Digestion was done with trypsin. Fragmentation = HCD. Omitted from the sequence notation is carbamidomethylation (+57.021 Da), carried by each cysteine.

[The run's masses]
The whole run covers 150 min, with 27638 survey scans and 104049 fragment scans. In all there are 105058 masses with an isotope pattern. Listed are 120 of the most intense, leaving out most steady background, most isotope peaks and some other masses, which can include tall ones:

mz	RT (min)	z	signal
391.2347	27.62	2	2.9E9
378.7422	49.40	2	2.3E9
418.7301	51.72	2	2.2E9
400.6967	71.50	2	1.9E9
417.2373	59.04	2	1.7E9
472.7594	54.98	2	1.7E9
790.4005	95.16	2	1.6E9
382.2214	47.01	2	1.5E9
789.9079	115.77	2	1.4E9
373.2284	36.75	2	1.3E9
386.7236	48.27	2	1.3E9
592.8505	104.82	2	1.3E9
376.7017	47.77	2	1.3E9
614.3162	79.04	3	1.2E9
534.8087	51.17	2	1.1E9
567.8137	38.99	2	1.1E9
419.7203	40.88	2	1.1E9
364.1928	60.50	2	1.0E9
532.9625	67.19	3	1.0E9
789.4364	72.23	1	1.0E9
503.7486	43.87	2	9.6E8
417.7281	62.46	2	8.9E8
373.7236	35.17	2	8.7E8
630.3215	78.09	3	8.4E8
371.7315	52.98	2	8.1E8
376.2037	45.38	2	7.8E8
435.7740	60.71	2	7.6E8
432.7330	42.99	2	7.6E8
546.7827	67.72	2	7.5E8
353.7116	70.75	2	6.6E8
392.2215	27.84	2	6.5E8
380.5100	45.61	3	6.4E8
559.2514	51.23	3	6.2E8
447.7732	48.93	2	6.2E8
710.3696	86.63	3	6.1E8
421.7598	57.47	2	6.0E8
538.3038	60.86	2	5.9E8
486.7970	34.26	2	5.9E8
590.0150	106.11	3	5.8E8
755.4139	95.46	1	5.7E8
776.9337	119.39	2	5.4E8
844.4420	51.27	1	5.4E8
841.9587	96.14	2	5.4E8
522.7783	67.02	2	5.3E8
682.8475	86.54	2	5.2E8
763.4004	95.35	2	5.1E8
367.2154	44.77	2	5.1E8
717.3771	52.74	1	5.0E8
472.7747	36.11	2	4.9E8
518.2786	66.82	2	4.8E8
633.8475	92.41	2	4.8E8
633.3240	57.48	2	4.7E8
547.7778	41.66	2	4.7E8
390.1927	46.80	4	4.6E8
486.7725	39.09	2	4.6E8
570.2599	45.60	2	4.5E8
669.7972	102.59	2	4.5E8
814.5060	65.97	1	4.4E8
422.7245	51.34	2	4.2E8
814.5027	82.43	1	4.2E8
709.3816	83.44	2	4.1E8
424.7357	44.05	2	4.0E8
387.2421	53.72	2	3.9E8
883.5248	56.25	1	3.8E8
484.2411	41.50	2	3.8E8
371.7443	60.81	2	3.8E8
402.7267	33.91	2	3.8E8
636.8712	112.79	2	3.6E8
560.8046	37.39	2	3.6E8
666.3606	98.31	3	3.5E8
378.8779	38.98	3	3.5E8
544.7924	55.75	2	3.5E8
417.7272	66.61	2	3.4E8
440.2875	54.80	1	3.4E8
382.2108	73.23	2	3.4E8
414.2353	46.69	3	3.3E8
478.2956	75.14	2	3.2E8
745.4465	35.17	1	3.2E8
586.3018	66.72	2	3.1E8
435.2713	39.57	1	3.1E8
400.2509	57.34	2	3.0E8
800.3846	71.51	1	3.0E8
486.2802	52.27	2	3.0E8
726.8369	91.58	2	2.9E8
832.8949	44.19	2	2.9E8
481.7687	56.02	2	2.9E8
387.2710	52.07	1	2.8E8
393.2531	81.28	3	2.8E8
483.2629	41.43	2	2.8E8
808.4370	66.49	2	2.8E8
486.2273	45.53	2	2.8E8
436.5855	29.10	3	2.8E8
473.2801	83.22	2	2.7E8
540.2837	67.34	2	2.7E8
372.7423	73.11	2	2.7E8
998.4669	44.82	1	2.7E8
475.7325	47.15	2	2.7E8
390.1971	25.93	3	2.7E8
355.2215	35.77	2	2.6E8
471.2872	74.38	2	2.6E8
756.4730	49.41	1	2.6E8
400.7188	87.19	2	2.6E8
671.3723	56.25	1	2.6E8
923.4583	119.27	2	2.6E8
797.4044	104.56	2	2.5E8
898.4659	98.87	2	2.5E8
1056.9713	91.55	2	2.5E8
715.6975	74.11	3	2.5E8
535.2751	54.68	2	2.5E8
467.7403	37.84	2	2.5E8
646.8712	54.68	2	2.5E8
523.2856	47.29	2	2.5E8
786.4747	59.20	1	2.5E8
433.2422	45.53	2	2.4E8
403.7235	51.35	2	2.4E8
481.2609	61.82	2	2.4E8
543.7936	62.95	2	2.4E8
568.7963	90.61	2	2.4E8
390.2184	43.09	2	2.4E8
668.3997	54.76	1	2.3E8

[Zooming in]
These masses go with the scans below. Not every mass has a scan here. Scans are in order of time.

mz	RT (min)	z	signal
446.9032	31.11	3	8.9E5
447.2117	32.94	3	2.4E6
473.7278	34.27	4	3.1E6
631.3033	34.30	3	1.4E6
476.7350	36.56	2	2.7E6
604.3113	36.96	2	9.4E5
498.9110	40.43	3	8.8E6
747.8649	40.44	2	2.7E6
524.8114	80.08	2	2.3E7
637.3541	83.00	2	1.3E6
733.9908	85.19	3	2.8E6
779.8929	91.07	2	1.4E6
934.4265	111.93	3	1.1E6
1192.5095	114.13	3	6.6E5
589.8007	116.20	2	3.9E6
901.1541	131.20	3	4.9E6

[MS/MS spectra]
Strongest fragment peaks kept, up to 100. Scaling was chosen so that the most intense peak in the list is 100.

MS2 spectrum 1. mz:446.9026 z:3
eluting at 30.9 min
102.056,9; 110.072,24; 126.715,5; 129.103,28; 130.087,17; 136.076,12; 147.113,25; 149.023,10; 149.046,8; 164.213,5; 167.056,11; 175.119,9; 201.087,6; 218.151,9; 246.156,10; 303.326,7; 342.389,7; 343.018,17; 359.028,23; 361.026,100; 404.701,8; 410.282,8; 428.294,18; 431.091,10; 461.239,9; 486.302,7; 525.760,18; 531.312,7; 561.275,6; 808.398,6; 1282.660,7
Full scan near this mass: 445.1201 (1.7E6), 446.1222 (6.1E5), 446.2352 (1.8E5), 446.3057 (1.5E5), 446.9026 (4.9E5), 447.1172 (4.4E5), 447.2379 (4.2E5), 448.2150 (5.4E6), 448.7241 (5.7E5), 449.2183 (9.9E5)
Best match: HRPCGTVLEAAK
How sure: 0.90
Other possibilities: none
Peak identities: imm E (102.06) | imm H (110.07) | y1-H2O (129.10) | y1-NH3 (130.09) | y1 (147.11) | y2 (218.15) | b7²⁺ (404.70) | b8²⁺ (461.24) | b9²⁺ (525.76) | y5 (531.31) | b10²⁺ (561.28) | b7 (808.40)

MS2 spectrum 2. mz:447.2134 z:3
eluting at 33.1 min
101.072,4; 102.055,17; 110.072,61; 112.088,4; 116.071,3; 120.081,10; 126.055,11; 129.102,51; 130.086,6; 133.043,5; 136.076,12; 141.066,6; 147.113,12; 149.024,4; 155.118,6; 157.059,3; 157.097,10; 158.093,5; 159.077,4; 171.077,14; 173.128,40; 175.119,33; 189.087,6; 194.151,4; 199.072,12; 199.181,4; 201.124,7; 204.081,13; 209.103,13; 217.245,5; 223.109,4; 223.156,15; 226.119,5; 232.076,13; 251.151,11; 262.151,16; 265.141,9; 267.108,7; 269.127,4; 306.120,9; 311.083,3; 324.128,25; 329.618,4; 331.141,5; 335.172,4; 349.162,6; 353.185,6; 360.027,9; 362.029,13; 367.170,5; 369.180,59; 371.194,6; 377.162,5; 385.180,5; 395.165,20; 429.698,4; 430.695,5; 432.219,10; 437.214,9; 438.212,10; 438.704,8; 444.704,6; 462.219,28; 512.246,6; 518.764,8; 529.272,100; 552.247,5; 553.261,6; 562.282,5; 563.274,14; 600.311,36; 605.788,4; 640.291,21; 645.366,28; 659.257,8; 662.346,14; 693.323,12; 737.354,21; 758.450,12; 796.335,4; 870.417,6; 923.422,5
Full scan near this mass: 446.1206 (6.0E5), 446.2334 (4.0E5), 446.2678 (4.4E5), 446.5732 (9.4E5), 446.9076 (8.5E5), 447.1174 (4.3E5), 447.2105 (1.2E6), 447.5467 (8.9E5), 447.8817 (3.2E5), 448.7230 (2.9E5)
Best match: ESSIGEHAPGAER
How sure: 0.99
Other possibilities: none
Peak identities: a1 (102.06) | imm H (110.07) | imm R-NH3 (112.09) | y1-NH3 (158.09) | y1 (175.12) | a2 (189.09) | b2-H2O (199.07) | internal APG (226.12) | y5²⁺ (265.14) | internal GEH-H2O (306.12) | internal GEH (324.13) | internal GEHA (395.17) | y4 (432.22) | internal IGEH (437.21) | y9²⁺ (462.22) | y5-NH3 (512.25) | y10²⁺ (518.76) | y5 (529.27) | y11²⁺ (562.28) | y6 (600.31) | y12²⁺ (605.79) | y9 (923.42)

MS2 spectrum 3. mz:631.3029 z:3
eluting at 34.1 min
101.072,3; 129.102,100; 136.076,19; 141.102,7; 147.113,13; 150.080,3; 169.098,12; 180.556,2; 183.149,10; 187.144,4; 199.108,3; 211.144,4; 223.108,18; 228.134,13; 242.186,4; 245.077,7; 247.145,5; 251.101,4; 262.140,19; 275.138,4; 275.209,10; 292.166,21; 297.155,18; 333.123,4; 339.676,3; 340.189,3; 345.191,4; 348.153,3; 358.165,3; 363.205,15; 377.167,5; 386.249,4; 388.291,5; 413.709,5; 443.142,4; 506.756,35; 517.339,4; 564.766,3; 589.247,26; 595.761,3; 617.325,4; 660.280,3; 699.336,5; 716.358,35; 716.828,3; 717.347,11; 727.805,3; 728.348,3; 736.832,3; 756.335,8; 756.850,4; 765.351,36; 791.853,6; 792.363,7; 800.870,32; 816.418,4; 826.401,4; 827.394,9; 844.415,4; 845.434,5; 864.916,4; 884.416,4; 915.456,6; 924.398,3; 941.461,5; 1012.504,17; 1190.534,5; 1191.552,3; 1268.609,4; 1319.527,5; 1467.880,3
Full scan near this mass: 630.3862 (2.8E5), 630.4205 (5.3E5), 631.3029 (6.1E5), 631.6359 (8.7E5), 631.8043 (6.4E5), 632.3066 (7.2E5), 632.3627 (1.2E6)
Best match: YKAPLEDDDKKPDDDK
How sure: 0.99
Other possibilities: none
Peak identities: y1-H2O (129.10) | imm Y (136.08) | y1 (147.11) | y2 (262.14) | b2-NH3 (275.14) | b2 (292.17) | internal PLE (340.19) | b3-H2O (345.19) | b3 (363.21) | y3 (377.17) | internal PDDD (443.14) | y5 (589.25) | y10²⁺ (595.76) | y11²⁺ (660.28) | y6-H2O (699.34) | y12²⁺ (716.83) | y6 (717.35) | y13²⁺ (765.35) | y14-NH3²⁺ (792.36) | y14²⁺ (800.87) | y7 (845.43) | y15²⁺ (864.92)

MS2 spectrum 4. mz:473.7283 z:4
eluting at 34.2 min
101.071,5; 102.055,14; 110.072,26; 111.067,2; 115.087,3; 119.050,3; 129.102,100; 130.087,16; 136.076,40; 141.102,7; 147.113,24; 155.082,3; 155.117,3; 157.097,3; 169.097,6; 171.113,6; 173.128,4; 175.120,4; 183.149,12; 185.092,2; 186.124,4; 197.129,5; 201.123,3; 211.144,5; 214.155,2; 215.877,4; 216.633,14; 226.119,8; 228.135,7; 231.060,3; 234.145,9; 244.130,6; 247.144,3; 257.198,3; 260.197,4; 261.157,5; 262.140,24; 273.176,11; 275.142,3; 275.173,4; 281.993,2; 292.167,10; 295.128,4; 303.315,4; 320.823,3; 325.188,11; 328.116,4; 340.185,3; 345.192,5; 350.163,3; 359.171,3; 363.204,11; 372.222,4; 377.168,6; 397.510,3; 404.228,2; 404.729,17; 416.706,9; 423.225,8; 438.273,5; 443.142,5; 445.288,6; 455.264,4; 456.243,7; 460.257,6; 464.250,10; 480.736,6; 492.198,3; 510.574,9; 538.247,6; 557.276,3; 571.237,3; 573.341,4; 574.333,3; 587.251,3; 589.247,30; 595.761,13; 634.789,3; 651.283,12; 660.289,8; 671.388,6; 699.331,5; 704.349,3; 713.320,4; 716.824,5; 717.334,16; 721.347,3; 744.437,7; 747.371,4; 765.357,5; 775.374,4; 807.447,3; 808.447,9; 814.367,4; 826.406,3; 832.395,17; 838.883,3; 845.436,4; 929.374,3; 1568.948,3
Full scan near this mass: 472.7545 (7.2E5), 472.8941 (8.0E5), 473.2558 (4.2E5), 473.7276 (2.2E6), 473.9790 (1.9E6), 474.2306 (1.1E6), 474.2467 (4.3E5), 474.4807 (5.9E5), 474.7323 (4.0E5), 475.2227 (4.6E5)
The same neutral mass as scan 3, in a different charge state and at about the same time. Shared peaks include scan 3's y3, y5, y6, y7, y10²⁺, y11²⁺, y12²⁺ and y13²⁺.
Best match: YKAPLEDDDKKPDDDK
How sure: 0.99
Other possibilities: none
Peak identities: imm E (102.06) | y1-H2O (129.10) | y1-NH3 (130.09) | imm Y (136.08) | y1 (147.11) | y2-H2O (244.13) | y2 (262.14) | b2-NH3 (275.14) | b2 (292.17) | y5²⁺ (295.13) | y8³⁺ (320.82) | internal PDD (328.12) | internal PLE (340.19) | b3-H2O (345.19) | y6-H2O²⁺ (350.16) | y6²⁺ (359.17) | b3 (363.20) | internal DKK (372.22) | y3 (377.17) | y10³⁺ (397.51) | y7²⁺ (423.23) | internal PDDD (443.14) | b4 (460.26) | y8²⁺ (480.74) | y4 (492.20) | y13³⁺ (510.57) | y9²⁺ (538.25) | y5-H2O (571.24) | b5 (573.34) | y10-NH3²⁺ (587.25) | y5 (589.25) | y10²⁺ (595.76) | y11-H2O²⁺ (651.28) | y11²⁺ (660.29) | y6-H2O (699.33) | y12²⁺ (716.82) | y6 (717.33) | y13²⁺ (765.36) | y7 (845.44)

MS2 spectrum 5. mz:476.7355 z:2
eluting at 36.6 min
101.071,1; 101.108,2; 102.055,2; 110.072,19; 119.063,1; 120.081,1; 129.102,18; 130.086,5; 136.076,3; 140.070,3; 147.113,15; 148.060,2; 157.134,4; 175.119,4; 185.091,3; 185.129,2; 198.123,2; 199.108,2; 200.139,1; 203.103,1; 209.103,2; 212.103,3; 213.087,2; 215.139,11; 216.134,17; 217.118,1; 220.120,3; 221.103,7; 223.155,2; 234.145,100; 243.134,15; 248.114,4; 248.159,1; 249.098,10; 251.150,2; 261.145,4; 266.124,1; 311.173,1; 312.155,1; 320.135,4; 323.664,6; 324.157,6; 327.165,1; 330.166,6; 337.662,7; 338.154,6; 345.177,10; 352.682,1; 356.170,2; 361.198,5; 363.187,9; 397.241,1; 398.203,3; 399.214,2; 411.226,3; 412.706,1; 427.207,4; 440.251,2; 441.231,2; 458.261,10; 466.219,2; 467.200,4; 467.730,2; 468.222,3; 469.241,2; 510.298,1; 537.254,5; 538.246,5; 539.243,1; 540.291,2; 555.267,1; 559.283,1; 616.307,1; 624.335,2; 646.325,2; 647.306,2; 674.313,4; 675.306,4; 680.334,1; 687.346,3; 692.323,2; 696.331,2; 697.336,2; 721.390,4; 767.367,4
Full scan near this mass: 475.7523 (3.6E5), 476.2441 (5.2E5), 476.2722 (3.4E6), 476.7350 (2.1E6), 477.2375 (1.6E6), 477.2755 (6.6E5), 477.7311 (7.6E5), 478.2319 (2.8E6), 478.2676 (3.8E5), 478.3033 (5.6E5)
Best match: QHAFAHIE
How sure: 0.99
Other possibilities: none
Peak identities: a1 (101.07) | imm E (102.06) | imm H (110.07) | imm F (120.08) | y1 (148.06) | y2-H2O (243.13) | b2-H2O (248.11) | b2-NH3 (249.10) | y2 (261.15) | b2 (266.12) | b3-NH3 (320.14) | b6-H2O²⁺ (337.66) | b6-NH3²⁺ (338.15) | internal HAF (356.17) | y3 (398.20) | y7²⁺ (412.71) | internal HAFA (427.21) | b4-H2O (466.22) | b4-NH3 (467.20) | precursor-H2O²⁺ (467.73) | precursor-NH3²⁺ (468.22) | y4 (469.24) | b5-H2O (537.25) | b5 (555.27) | y5 (616.31) | b6-H2O (674.31) | y6 (687.35) | b6 (692.32)

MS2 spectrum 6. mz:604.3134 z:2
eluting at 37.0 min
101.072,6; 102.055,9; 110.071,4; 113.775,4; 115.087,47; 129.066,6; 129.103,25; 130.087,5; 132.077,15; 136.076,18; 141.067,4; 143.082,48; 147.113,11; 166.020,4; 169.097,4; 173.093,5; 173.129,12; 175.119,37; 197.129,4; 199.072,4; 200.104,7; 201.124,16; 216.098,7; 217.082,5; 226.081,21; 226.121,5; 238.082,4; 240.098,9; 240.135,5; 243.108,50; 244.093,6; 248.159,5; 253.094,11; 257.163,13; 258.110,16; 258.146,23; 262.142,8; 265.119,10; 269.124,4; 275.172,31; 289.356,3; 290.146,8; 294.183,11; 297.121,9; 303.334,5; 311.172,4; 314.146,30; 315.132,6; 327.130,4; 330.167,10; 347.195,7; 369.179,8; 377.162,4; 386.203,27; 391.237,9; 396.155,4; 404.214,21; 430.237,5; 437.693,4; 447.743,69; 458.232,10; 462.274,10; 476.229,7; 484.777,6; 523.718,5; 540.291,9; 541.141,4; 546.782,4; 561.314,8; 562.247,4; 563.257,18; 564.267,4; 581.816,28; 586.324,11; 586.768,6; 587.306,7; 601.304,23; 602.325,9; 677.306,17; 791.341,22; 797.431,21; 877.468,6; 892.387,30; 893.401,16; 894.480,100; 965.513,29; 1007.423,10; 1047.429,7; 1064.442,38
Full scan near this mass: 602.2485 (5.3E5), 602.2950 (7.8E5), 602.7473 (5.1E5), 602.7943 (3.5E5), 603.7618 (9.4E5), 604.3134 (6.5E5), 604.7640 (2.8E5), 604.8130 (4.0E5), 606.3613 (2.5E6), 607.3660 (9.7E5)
Best match: NQAPPVPQSNR
How sure: 0.98
Other possibilities: none
Peak identities: imm Q (101.07) | y1 (175.12) | b2-NH3 (226.08) | b2 (243.11) | internal PPV (294.18) | b3-NH3 (297.12) | b3 (314.15) | y8²⁺ (447.74) | y5 (601.30) | y7 (797.43) | y8 (894.48) | y9 (965.51)
Likely co-fragmented peptide: AAGDTNNSWDR (2+), giving b2 (143.08) | b3 (200.10) | y2 (290.15) | b4 (315.13) | y3 (476.23) | y4 (563.26) | y6 (791.34) | y7 (892.39) | y8 (1007.42) | y9 (1064.44)

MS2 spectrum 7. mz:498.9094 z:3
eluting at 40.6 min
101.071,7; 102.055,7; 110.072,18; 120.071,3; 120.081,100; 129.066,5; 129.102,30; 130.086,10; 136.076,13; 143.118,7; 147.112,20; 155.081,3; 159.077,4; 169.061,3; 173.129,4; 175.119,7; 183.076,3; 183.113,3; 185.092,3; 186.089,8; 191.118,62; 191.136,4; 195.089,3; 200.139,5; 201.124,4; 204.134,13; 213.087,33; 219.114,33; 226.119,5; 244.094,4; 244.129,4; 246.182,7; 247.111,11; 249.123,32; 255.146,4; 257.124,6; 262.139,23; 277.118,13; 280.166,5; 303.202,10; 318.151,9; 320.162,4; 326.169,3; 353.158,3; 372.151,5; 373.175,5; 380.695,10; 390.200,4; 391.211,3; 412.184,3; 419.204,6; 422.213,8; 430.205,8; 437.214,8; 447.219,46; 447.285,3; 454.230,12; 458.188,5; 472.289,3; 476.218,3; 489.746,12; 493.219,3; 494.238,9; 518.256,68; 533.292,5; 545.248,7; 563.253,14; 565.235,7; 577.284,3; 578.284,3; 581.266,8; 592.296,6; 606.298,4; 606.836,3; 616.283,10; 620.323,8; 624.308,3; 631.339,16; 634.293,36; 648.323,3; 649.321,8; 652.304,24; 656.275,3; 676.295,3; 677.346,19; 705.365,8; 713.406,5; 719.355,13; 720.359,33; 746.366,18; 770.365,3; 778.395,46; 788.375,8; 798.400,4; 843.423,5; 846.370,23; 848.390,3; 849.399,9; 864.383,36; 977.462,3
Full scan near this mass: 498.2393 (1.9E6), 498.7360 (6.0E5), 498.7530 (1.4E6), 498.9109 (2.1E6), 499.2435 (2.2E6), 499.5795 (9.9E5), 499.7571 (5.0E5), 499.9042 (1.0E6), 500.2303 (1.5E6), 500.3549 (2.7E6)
Best match: EAVHGSAPDIAGQDK
How sure: 0.99
Other possibilities: none
Peak identities: imm Q (101.07) | a1 (102.06) | imm H (110.07) | y1-H2O (129.10) | y1-NH3 (130.09) | y1 (147.11) | b2-H2O (183.08) | b4²⁺ (219.11) | y2-H2O (244.13) | internal AGQ (257.12) | y2 (262.14) | internal PDI (326.17) | internal HGSA (353.16) | internal AGQD (372.15) | y3-NH3 (373.18) | y3 (390.20) | b4-H2O (419.20) | y8²⁺ (422.21) | b4 (437.21) | y4 (447.22) | internal PDIAG (454.23) | b5 (494.24) | y5 (518.26) | b6-H2O (563.25) | b6 (581.27) | a7 (624.31) | y6 (631.34) | b7-H2O (634.29) | b7 (652.30) | y7 (746.37) | y8 (843.42) | b9-H2O (846.37) | b9 (864.38) | b10 (977.46)

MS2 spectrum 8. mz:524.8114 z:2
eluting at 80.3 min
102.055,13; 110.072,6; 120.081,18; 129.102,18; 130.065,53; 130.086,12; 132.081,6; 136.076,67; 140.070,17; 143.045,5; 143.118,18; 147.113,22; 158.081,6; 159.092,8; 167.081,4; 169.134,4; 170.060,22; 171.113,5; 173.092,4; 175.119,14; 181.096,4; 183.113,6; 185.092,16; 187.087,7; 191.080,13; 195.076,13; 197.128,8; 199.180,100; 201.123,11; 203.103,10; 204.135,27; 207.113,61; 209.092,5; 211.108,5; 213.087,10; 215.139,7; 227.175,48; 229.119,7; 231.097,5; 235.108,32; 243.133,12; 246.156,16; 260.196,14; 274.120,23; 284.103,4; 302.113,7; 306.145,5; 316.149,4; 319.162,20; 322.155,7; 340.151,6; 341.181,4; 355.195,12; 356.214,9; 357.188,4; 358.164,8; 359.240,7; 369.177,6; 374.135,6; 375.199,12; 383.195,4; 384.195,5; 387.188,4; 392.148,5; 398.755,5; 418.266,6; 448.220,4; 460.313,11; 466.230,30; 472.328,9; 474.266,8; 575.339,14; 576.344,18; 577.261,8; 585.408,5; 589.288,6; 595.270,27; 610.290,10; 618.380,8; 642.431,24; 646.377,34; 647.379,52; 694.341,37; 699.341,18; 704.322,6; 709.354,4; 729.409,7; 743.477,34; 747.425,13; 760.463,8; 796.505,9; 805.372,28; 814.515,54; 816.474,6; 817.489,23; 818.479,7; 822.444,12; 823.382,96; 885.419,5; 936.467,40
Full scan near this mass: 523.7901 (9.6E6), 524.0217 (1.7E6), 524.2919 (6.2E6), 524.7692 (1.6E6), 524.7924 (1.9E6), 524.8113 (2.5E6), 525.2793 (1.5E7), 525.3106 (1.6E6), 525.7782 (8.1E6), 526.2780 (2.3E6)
Best match: AYATGLLIAR
How sure: 0.99
Other possibilities: none
Peak identities: imm Y (136.08) | y1 (175.12) | a2 (207.11) | b2 (235.11) | y2 (246.16) | b3 (306.15) | y3 (359.24) | y8-H2O²⁺ (398.76) | y4 (472.33) | y5 (585.41) | y6 (642.43) | y7 (743.48) | y8-H2O (796.51) | y8 (814.52)

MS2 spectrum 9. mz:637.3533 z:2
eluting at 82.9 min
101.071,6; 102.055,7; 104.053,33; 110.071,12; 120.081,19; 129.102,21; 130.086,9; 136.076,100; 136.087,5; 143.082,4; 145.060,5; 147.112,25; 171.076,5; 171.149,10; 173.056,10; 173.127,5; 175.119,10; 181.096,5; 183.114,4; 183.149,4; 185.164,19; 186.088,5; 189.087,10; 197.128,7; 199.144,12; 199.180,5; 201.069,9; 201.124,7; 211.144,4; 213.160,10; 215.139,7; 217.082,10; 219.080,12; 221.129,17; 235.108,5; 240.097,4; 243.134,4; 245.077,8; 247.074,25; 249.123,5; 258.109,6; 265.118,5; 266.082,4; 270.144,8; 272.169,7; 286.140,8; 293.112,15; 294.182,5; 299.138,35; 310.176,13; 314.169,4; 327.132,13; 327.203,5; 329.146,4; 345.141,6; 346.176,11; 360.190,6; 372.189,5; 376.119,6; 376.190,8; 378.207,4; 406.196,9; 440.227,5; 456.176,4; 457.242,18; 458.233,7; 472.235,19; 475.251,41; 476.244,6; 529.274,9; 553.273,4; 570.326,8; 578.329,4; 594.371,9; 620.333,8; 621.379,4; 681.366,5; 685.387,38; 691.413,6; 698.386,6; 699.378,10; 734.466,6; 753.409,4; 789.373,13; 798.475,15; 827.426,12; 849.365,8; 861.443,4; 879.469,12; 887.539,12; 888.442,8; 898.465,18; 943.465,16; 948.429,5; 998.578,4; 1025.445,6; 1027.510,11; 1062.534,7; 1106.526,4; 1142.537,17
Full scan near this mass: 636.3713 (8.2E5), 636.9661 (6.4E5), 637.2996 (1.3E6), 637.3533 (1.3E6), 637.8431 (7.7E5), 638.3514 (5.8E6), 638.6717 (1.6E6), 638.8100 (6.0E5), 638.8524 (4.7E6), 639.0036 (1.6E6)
Best match: STSSLLPLPGSSK
How sure: 0.95
Other possibilities: none
Peak identities: y1-H2O (129.10) | y1-NH3 (130.09) | y1 (147.11) | b2-H2O (171.08) | b2 (189.09) | b3-H2O (258.11) | b4-H2O (345.14) | y4-H2O (360.19) | y5-H2O (457.24) | y5 (475.25) | y6-H2O (570.33) | y7 (685.39) | y8 (798.48) | y10 (998.58)
Likely co-fragmented peptide: MDEAEQLFYK (2+), giving b2 (247.07) | y2 (310.18) | b3 (376.12) | y5 (698.39) | y6 (827.43) | y7 (898.47) | y8 (1027.51) | y9 (1142.54)

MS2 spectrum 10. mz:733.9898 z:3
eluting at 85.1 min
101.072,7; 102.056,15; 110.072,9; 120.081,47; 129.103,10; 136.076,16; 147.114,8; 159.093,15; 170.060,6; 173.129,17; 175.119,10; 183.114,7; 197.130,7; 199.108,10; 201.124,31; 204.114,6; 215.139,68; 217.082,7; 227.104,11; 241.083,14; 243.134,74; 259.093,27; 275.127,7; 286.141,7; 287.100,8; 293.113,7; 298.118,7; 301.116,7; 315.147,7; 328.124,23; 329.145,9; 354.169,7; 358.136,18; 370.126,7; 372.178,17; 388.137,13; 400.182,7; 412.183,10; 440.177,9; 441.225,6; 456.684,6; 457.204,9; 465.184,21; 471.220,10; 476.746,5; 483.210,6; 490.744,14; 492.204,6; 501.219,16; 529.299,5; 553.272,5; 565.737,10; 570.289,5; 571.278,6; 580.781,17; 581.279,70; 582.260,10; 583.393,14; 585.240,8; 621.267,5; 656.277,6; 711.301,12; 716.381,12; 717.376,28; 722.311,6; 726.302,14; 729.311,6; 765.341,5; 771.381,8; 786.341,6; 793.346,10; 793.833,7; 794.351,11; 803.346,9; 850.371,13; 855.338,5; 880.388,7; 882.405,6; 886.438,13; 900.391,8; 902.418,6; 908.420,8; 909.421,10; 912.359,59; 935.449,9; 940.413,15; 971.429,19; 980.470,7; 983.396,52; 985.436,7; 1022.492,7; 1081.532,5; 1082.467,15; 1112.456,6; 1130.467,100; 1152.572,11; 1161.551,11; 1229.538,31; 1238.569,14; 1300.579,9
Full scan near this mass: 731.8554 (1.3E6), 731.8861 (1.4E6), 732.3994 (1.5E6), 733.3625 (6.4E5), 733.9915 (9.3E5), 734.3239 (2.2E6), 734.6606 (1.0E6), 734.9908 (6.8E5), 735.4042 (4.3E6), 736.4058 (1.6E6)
Best match: IEEELGDNAVFAGENFHHGD
How sure: 0.99
Other possibilities: none
Peak identities: imm E (102.06) | imm H (110.07) | imm F (120.08) | a2 (215.14) | internal EE-H2O (241.08) | b2 (243.13) | internal EE (259.09) | internal HH (275.13) | internal LGD (286.14) | internal GDN (287.10) | internal DNA (301.12) | y3 (328.12) | b3-H2O (354.17) | internal GDNA (358.14) | internal EEE-H2O (370.13) | b3 (372.18) | internal EEE (388.14) | internal LGDN (400.18) | y8²⁺ (456.68) | y4 (465.18) | b4-H2O (483.21) | y9²⁺ (492.20) | b4 (501.22) | y10²⁺ (565.74) | y6 (726.30) | b7 (786.34) | y15²⁺ (793.83) | y16²⁺ (850.37) | y7 (855.34) | b8 (900.39) | y8 (912.36) | b9 (971.43) | y9 (983.40) | y10-H2O (1112.46) | y10 (1130.47) | y11 (1229.54) | y12 (1300.58)

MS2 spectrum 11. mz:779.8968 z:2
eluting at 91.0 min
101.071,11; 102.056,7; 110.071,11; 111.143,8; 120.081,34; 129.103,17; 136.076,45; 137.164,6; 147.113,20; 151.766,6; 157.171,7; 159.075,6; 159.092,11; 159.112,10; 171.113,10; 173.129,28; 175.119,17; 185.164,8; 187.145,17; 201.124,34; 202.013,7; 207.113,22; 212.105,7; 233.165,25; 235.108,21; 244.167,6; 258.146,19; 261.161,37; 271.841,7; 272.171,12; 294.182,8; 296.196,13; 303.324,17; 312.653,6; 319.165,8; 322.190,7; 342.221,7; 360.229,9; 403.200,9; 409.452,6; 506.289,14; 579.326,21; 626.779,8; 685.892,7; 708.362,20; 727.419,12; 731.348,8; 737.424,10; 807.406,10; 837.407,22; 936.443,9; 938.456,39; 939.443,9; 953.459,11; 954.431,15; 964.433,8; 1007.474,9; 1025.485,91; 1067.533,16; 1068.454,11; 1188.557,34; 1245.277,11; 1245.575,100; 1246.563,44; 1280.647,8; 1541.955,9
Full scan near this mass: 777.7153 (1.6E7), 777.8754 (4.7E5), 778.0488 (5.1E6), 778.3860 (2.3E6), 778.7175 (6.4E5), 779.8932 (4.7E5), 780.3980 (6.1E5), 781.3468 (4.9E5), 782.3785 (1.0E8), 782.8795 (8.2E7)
Best match: LSIGYSTEEGTVFR
How sure: 0.90
Other possibilities: none
Peak identities: imm E (102.06) | imm F (120.08) | imm Y (136.08) | internal GT (159.08) | internal IG (171.11) | a2 (173.13) | y1 (175.12) | b2 (201.12) | internal SIG (258.15) | b3-H2O (296.20) | y2 (322.19) | y5 (579.33) | y6 (708.36) | y7 (837.41) | y8 (938.46) | y9-H2O (1007.47) | y9 (1025.49) | y10 (1188.56) | y11 (1245.58)

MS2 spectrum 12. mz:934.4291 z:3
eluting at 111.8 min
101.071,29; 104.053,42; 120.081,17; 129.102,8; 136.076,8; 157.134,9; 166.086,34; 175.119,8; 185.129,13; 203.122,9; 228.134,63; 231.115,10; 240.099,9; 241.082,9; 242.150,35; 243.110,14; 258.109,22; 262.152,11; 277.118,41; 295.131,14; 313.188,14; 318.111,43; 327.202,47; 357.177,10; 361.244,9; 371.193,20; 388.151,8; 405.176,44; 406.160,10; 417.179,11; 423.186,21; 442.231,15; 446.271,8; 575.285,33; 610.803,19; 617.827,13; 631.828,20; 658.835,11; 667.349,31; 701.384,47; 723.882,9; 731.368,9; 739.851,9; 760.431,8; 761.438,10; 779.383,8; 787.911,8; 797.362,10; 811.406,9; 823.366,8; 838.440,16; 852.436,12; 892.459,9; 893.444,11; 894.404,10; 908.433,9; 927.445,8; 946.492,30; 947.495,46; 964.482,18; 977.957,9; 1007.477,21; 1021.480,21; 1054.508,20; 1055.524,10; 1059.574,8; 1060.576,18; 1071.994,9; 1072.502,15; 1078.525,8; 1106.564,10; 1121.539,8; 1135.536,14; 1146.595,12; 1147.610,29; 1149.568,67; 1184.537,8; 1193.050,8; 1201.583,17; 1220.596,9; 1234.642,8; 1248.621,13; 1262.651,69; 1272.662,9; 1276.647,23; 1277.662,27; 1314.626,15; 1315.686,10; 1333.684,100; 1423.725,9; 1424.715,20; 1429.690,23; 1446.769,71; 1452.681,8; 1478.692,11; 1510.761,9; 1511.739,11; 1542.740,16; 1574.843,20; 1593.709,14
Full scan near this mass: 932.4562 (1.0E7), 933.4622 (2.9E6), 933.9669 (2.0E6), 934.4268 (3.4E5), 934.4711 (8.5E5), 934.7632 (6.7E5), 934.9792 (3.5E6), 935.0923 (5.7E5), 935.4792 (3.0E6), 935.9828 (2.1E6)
Best match: ADMVNQTSTFLDNYFSEHPNETLK
How sure: 0.99
Other possibilities: none
Peak identities: imm Q (101.07) | imm M (104.05) | imm F (120.08) | y1-H2O (129.10) | imm Y (136.08) | b3 (318.11) | y3 (361.24) | b4 (417.18) | y6 (701.38) | y12²⁺ (739.85) | y13²⁺ (797.36) | y7 (838.44) | y15²⁺ (927.45) | y16²⁺ (977.96) | y17²⁺ (1021.48) | y9 (1054.51) | y18²⁺ (1071.99) | y18²⁺+i (1072.50) | y10-NH3 (1184.54) | y20²⁺ (1193.05) | y10 (1201.58) | y12 (1478.69) | y13 (1593.71)

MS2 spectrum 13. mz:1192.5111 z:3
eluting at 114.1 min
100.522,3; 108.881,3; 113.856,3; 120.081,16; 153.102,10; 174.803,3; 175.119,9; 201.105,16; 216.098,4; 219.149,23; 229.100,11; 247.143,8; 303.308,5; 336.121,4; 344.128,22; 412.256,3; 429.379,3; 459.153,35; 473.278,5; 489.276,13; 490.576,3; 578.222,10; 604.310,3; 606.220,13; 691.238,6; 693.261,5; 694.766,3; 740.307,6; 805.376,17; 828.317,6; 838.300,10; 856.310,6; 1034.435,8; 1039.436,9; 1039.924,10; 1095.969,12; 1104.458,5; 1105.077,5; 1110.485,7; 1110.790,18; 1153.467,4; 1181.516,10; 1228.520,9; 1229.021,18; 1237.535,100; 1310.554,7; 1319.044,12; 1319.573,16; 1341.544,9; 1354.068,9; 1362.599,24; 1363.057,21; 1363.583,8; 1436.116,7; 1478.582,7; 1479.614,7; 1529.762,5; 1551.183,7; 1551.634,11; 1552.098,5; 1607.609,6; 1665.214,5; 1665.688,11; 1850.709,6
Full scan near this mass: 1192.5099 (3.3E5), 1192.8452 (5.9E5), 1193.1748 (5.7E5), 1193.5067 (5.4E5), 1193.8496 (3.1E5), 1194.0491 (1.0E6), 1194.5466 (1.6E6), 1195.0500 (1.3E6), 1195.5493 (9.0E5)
Best match: FVPMDDFSYPADINLNEEHCFNDSNDNSIR
How sure: 0.99
Other possibilities: none
Peak identities: imm F (120.08) | y1 (175.12) | internal PM-CO (201.11) | a2 (219.15) | internal PM (229.10) | b2 (247.14) | internal PMD (344.13) | internal PMDD (459.15) | y4 (489.28) | y5 (604.31) | internal PMDDF (606.22) | y7 (805.38) | y9 (1034.44) | y17²⁺ (1039.44) | y18²⁺ (1095.97) | y10 (1181.52) | y21-H2O²⁺ (1228.52) | y21-NH3²⁺ (1229.02) | y21²⁺ (1237.54) | y22-NH3²⁺ (1310.55) | y22²⁺ (1319.04) | b22-H2O²⁺ (1319.57) | y11 (1341.54) | y23-NH3²⁺ (1354.07) | y23²⁺ (1362.60) | y24²⁺ (1436.12) | y12 (1478.58) | y28²⁺ (1665.21) | y15 (1850.71)

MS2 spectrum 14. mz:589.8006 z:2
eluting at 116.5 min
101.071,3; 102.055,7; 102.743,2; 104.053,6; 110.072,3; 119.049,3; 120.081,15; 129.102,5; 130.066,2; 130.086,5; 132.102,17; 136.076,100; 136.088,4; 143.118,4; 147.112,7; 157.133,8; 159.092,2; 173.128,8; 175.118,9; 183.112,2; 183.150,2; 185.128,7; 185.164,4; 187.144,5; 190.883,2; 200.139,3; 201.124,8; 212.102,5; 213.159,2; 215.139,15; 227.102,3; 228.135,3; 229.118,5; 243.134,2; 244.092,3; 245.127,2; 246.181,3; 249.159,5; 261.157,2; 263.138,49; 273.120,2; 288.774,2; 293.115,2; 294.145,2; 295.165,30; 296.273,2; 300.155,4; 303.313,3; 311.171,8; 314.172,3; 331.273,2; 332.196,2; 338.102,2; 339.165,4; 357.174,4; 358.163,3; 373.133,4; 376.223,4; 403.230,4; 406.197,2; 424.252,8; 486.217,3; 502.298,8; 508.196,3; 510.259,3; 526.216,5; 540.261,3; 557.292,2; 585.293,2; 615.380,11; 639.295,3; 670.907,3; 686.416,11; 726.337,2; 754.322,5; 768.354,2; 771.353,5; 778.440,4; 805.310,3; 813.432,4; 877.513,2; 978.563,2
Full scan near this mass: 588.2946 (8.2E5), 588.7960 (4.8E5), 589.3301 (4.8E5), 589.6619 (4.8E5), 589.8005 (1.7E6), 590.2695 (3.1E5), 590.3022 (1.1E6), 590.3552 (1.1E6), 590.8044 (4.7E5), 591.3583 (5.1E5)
Best match: VEENLEGLYL
How sure: 0.98
Other possibilities: none
Peak identities: imm E (102.06) | y1 (132.10) | imm Y (136.08) | a2 (201.12) | b2 (229.12) | y2 (295.17) | internal LEG (300.16) | internal ENL-H2O (339.17) | internal ENL (357.17) | b3 (358.16) | internal EEN (373.13) | internal EENL (486.22) | a5 (557.29) | b5 (585.29) | b7-NH3 (754.32) | b7 (771.35)

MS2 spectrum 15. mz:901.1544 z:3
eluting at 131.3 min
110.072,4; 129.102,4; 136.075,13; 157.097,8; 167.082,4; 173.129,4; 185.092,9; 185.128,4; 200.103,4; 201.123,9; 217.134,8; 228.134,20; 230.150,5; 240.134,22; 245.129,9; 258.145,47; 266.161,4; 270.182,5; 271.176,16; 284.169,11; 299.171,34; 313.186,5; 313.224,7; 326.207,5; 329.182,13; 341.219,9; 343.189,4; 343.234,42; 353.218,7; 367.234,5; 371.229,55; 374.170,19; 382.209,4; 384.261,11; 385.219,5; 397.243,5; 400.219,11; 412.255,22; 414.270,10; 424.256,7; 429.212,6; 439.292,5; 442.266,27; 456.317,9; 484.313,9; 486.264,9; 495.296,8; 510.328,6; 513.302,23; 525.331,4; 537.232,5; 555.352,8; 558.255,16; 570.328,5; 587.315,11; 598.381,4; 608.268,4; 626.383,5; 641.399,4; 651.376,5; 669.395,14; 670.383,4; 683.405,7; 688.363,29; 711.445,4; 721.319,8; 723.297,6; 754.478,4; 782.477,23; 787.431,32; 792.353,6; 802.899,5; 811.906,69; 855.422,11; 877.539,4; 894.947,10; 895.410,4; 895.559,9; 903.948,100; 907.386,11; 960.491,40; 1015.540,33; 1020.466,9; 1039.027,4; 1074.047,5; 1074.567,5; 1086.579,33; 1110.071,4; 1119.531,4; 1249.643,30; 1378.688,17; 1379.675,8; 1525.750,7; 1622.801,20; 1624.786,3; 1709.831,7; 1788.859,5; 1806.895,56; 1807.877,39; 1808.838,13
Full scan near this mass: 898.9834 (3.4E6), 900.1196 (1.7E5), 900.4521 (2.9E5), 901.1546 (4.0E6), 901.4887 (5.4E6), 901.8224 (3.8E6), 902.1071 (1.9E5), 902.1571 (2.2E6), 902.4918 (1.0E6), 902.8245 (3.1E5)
Best match: ISGLIAAGVIPSPFEYADIVTTTTHK
How sure: 0.99
Other possibilities: none
Peak identities: imm H (110.07) | y1-H2O (129.10) | imm Y (136.08) | internal GV (157.10) | internal PS-H2O (167.08) | a2 (173.13) | internal PS (185.09) | internal IA (185.13) | internal AAG (200.10) | b2 (201.12) | internal PF-CO (217.13) | internal AGV (228.13) | a3 (230.15) | b3-H2O (240.13) | internal PF (245.13) | b3 (258.15) | y2-H2O (266.16) | internal GVI (270.18) | y2 (284.17) | internal AAGV (299.17) | internal IAAG (313.19) | internal AGVI (341.22) | a4 (343.23) | b4-H2O (353.22) | internal GVIP (367.23) | b4 (371.23) | internal PFE (374.17) | y3 (385.22) | internal VIPS (397.24) | internal PSPF (429.21) | a5 (456.32) | b5 (484.31) | y4 (486.26) | internal PFEY (537.23) | b6 (555.35) | internal PSPFE (558.26) | y5 (587.32) | internal PFEYA (608.27) | b7 (626.38) | b8 (683.41) | y6 (688.36) | internal PSPFEY (721.32) | internal PFEYAD (723.30) | a9 (754.48) | b9 (782.48) | y7 (787.43) | y14-H2O²⁺ (802.90) | y14²⁺ (811.91) | y15²⁺ (855.42) | y16-H2O²⁺ (894.95) | b10 (895.56) | y16²⁺ (903.95) | y17²⁺ (960.49) | y9 (1015.54) | y20²⁺ (1074.05) | y10 (1086.58) | y11 (1249.64) | y12 (1378.69) | y13 (1525.75) | y14 (1622.80) | y15 (1709.83) | y16 (1806.90)

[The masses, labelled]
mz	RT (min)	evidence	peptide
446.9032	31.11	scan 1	HRPCGTVLEAAK
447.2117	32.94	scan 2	ESSIGEHAPGAER
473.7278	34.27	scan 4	YKAPLEDDDKKPDDDK
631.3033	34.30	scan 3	YKAPLEDDDKKPDDDK
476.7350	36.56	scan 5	QHAFAHIE
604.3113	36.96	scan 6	NQAPPVPQSNR
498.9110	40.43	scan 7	EAVHGSAPDIAGQDK
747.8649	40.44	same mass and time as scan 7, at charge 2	EAVHGSAPDIAGQDK
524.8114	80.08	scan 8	AYATGLLIAR
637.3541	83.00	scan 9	STSSLLPLPGSSK
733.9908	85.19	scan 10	IEEELGDNAVFAGENFHHGD
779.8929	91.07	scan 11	LSIGYSTEEGTVFR
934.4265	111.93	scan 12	ADMVNQTSTFLDNYFSEHPNETLK
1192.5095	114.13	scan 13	FVPMDDFSYPADINLNEEHCFNDSNDNSIR
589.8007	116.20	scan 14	VEENLEGLYL
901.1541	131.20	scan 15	ISGLIAAGVIPSPFEYADIVTTTTHK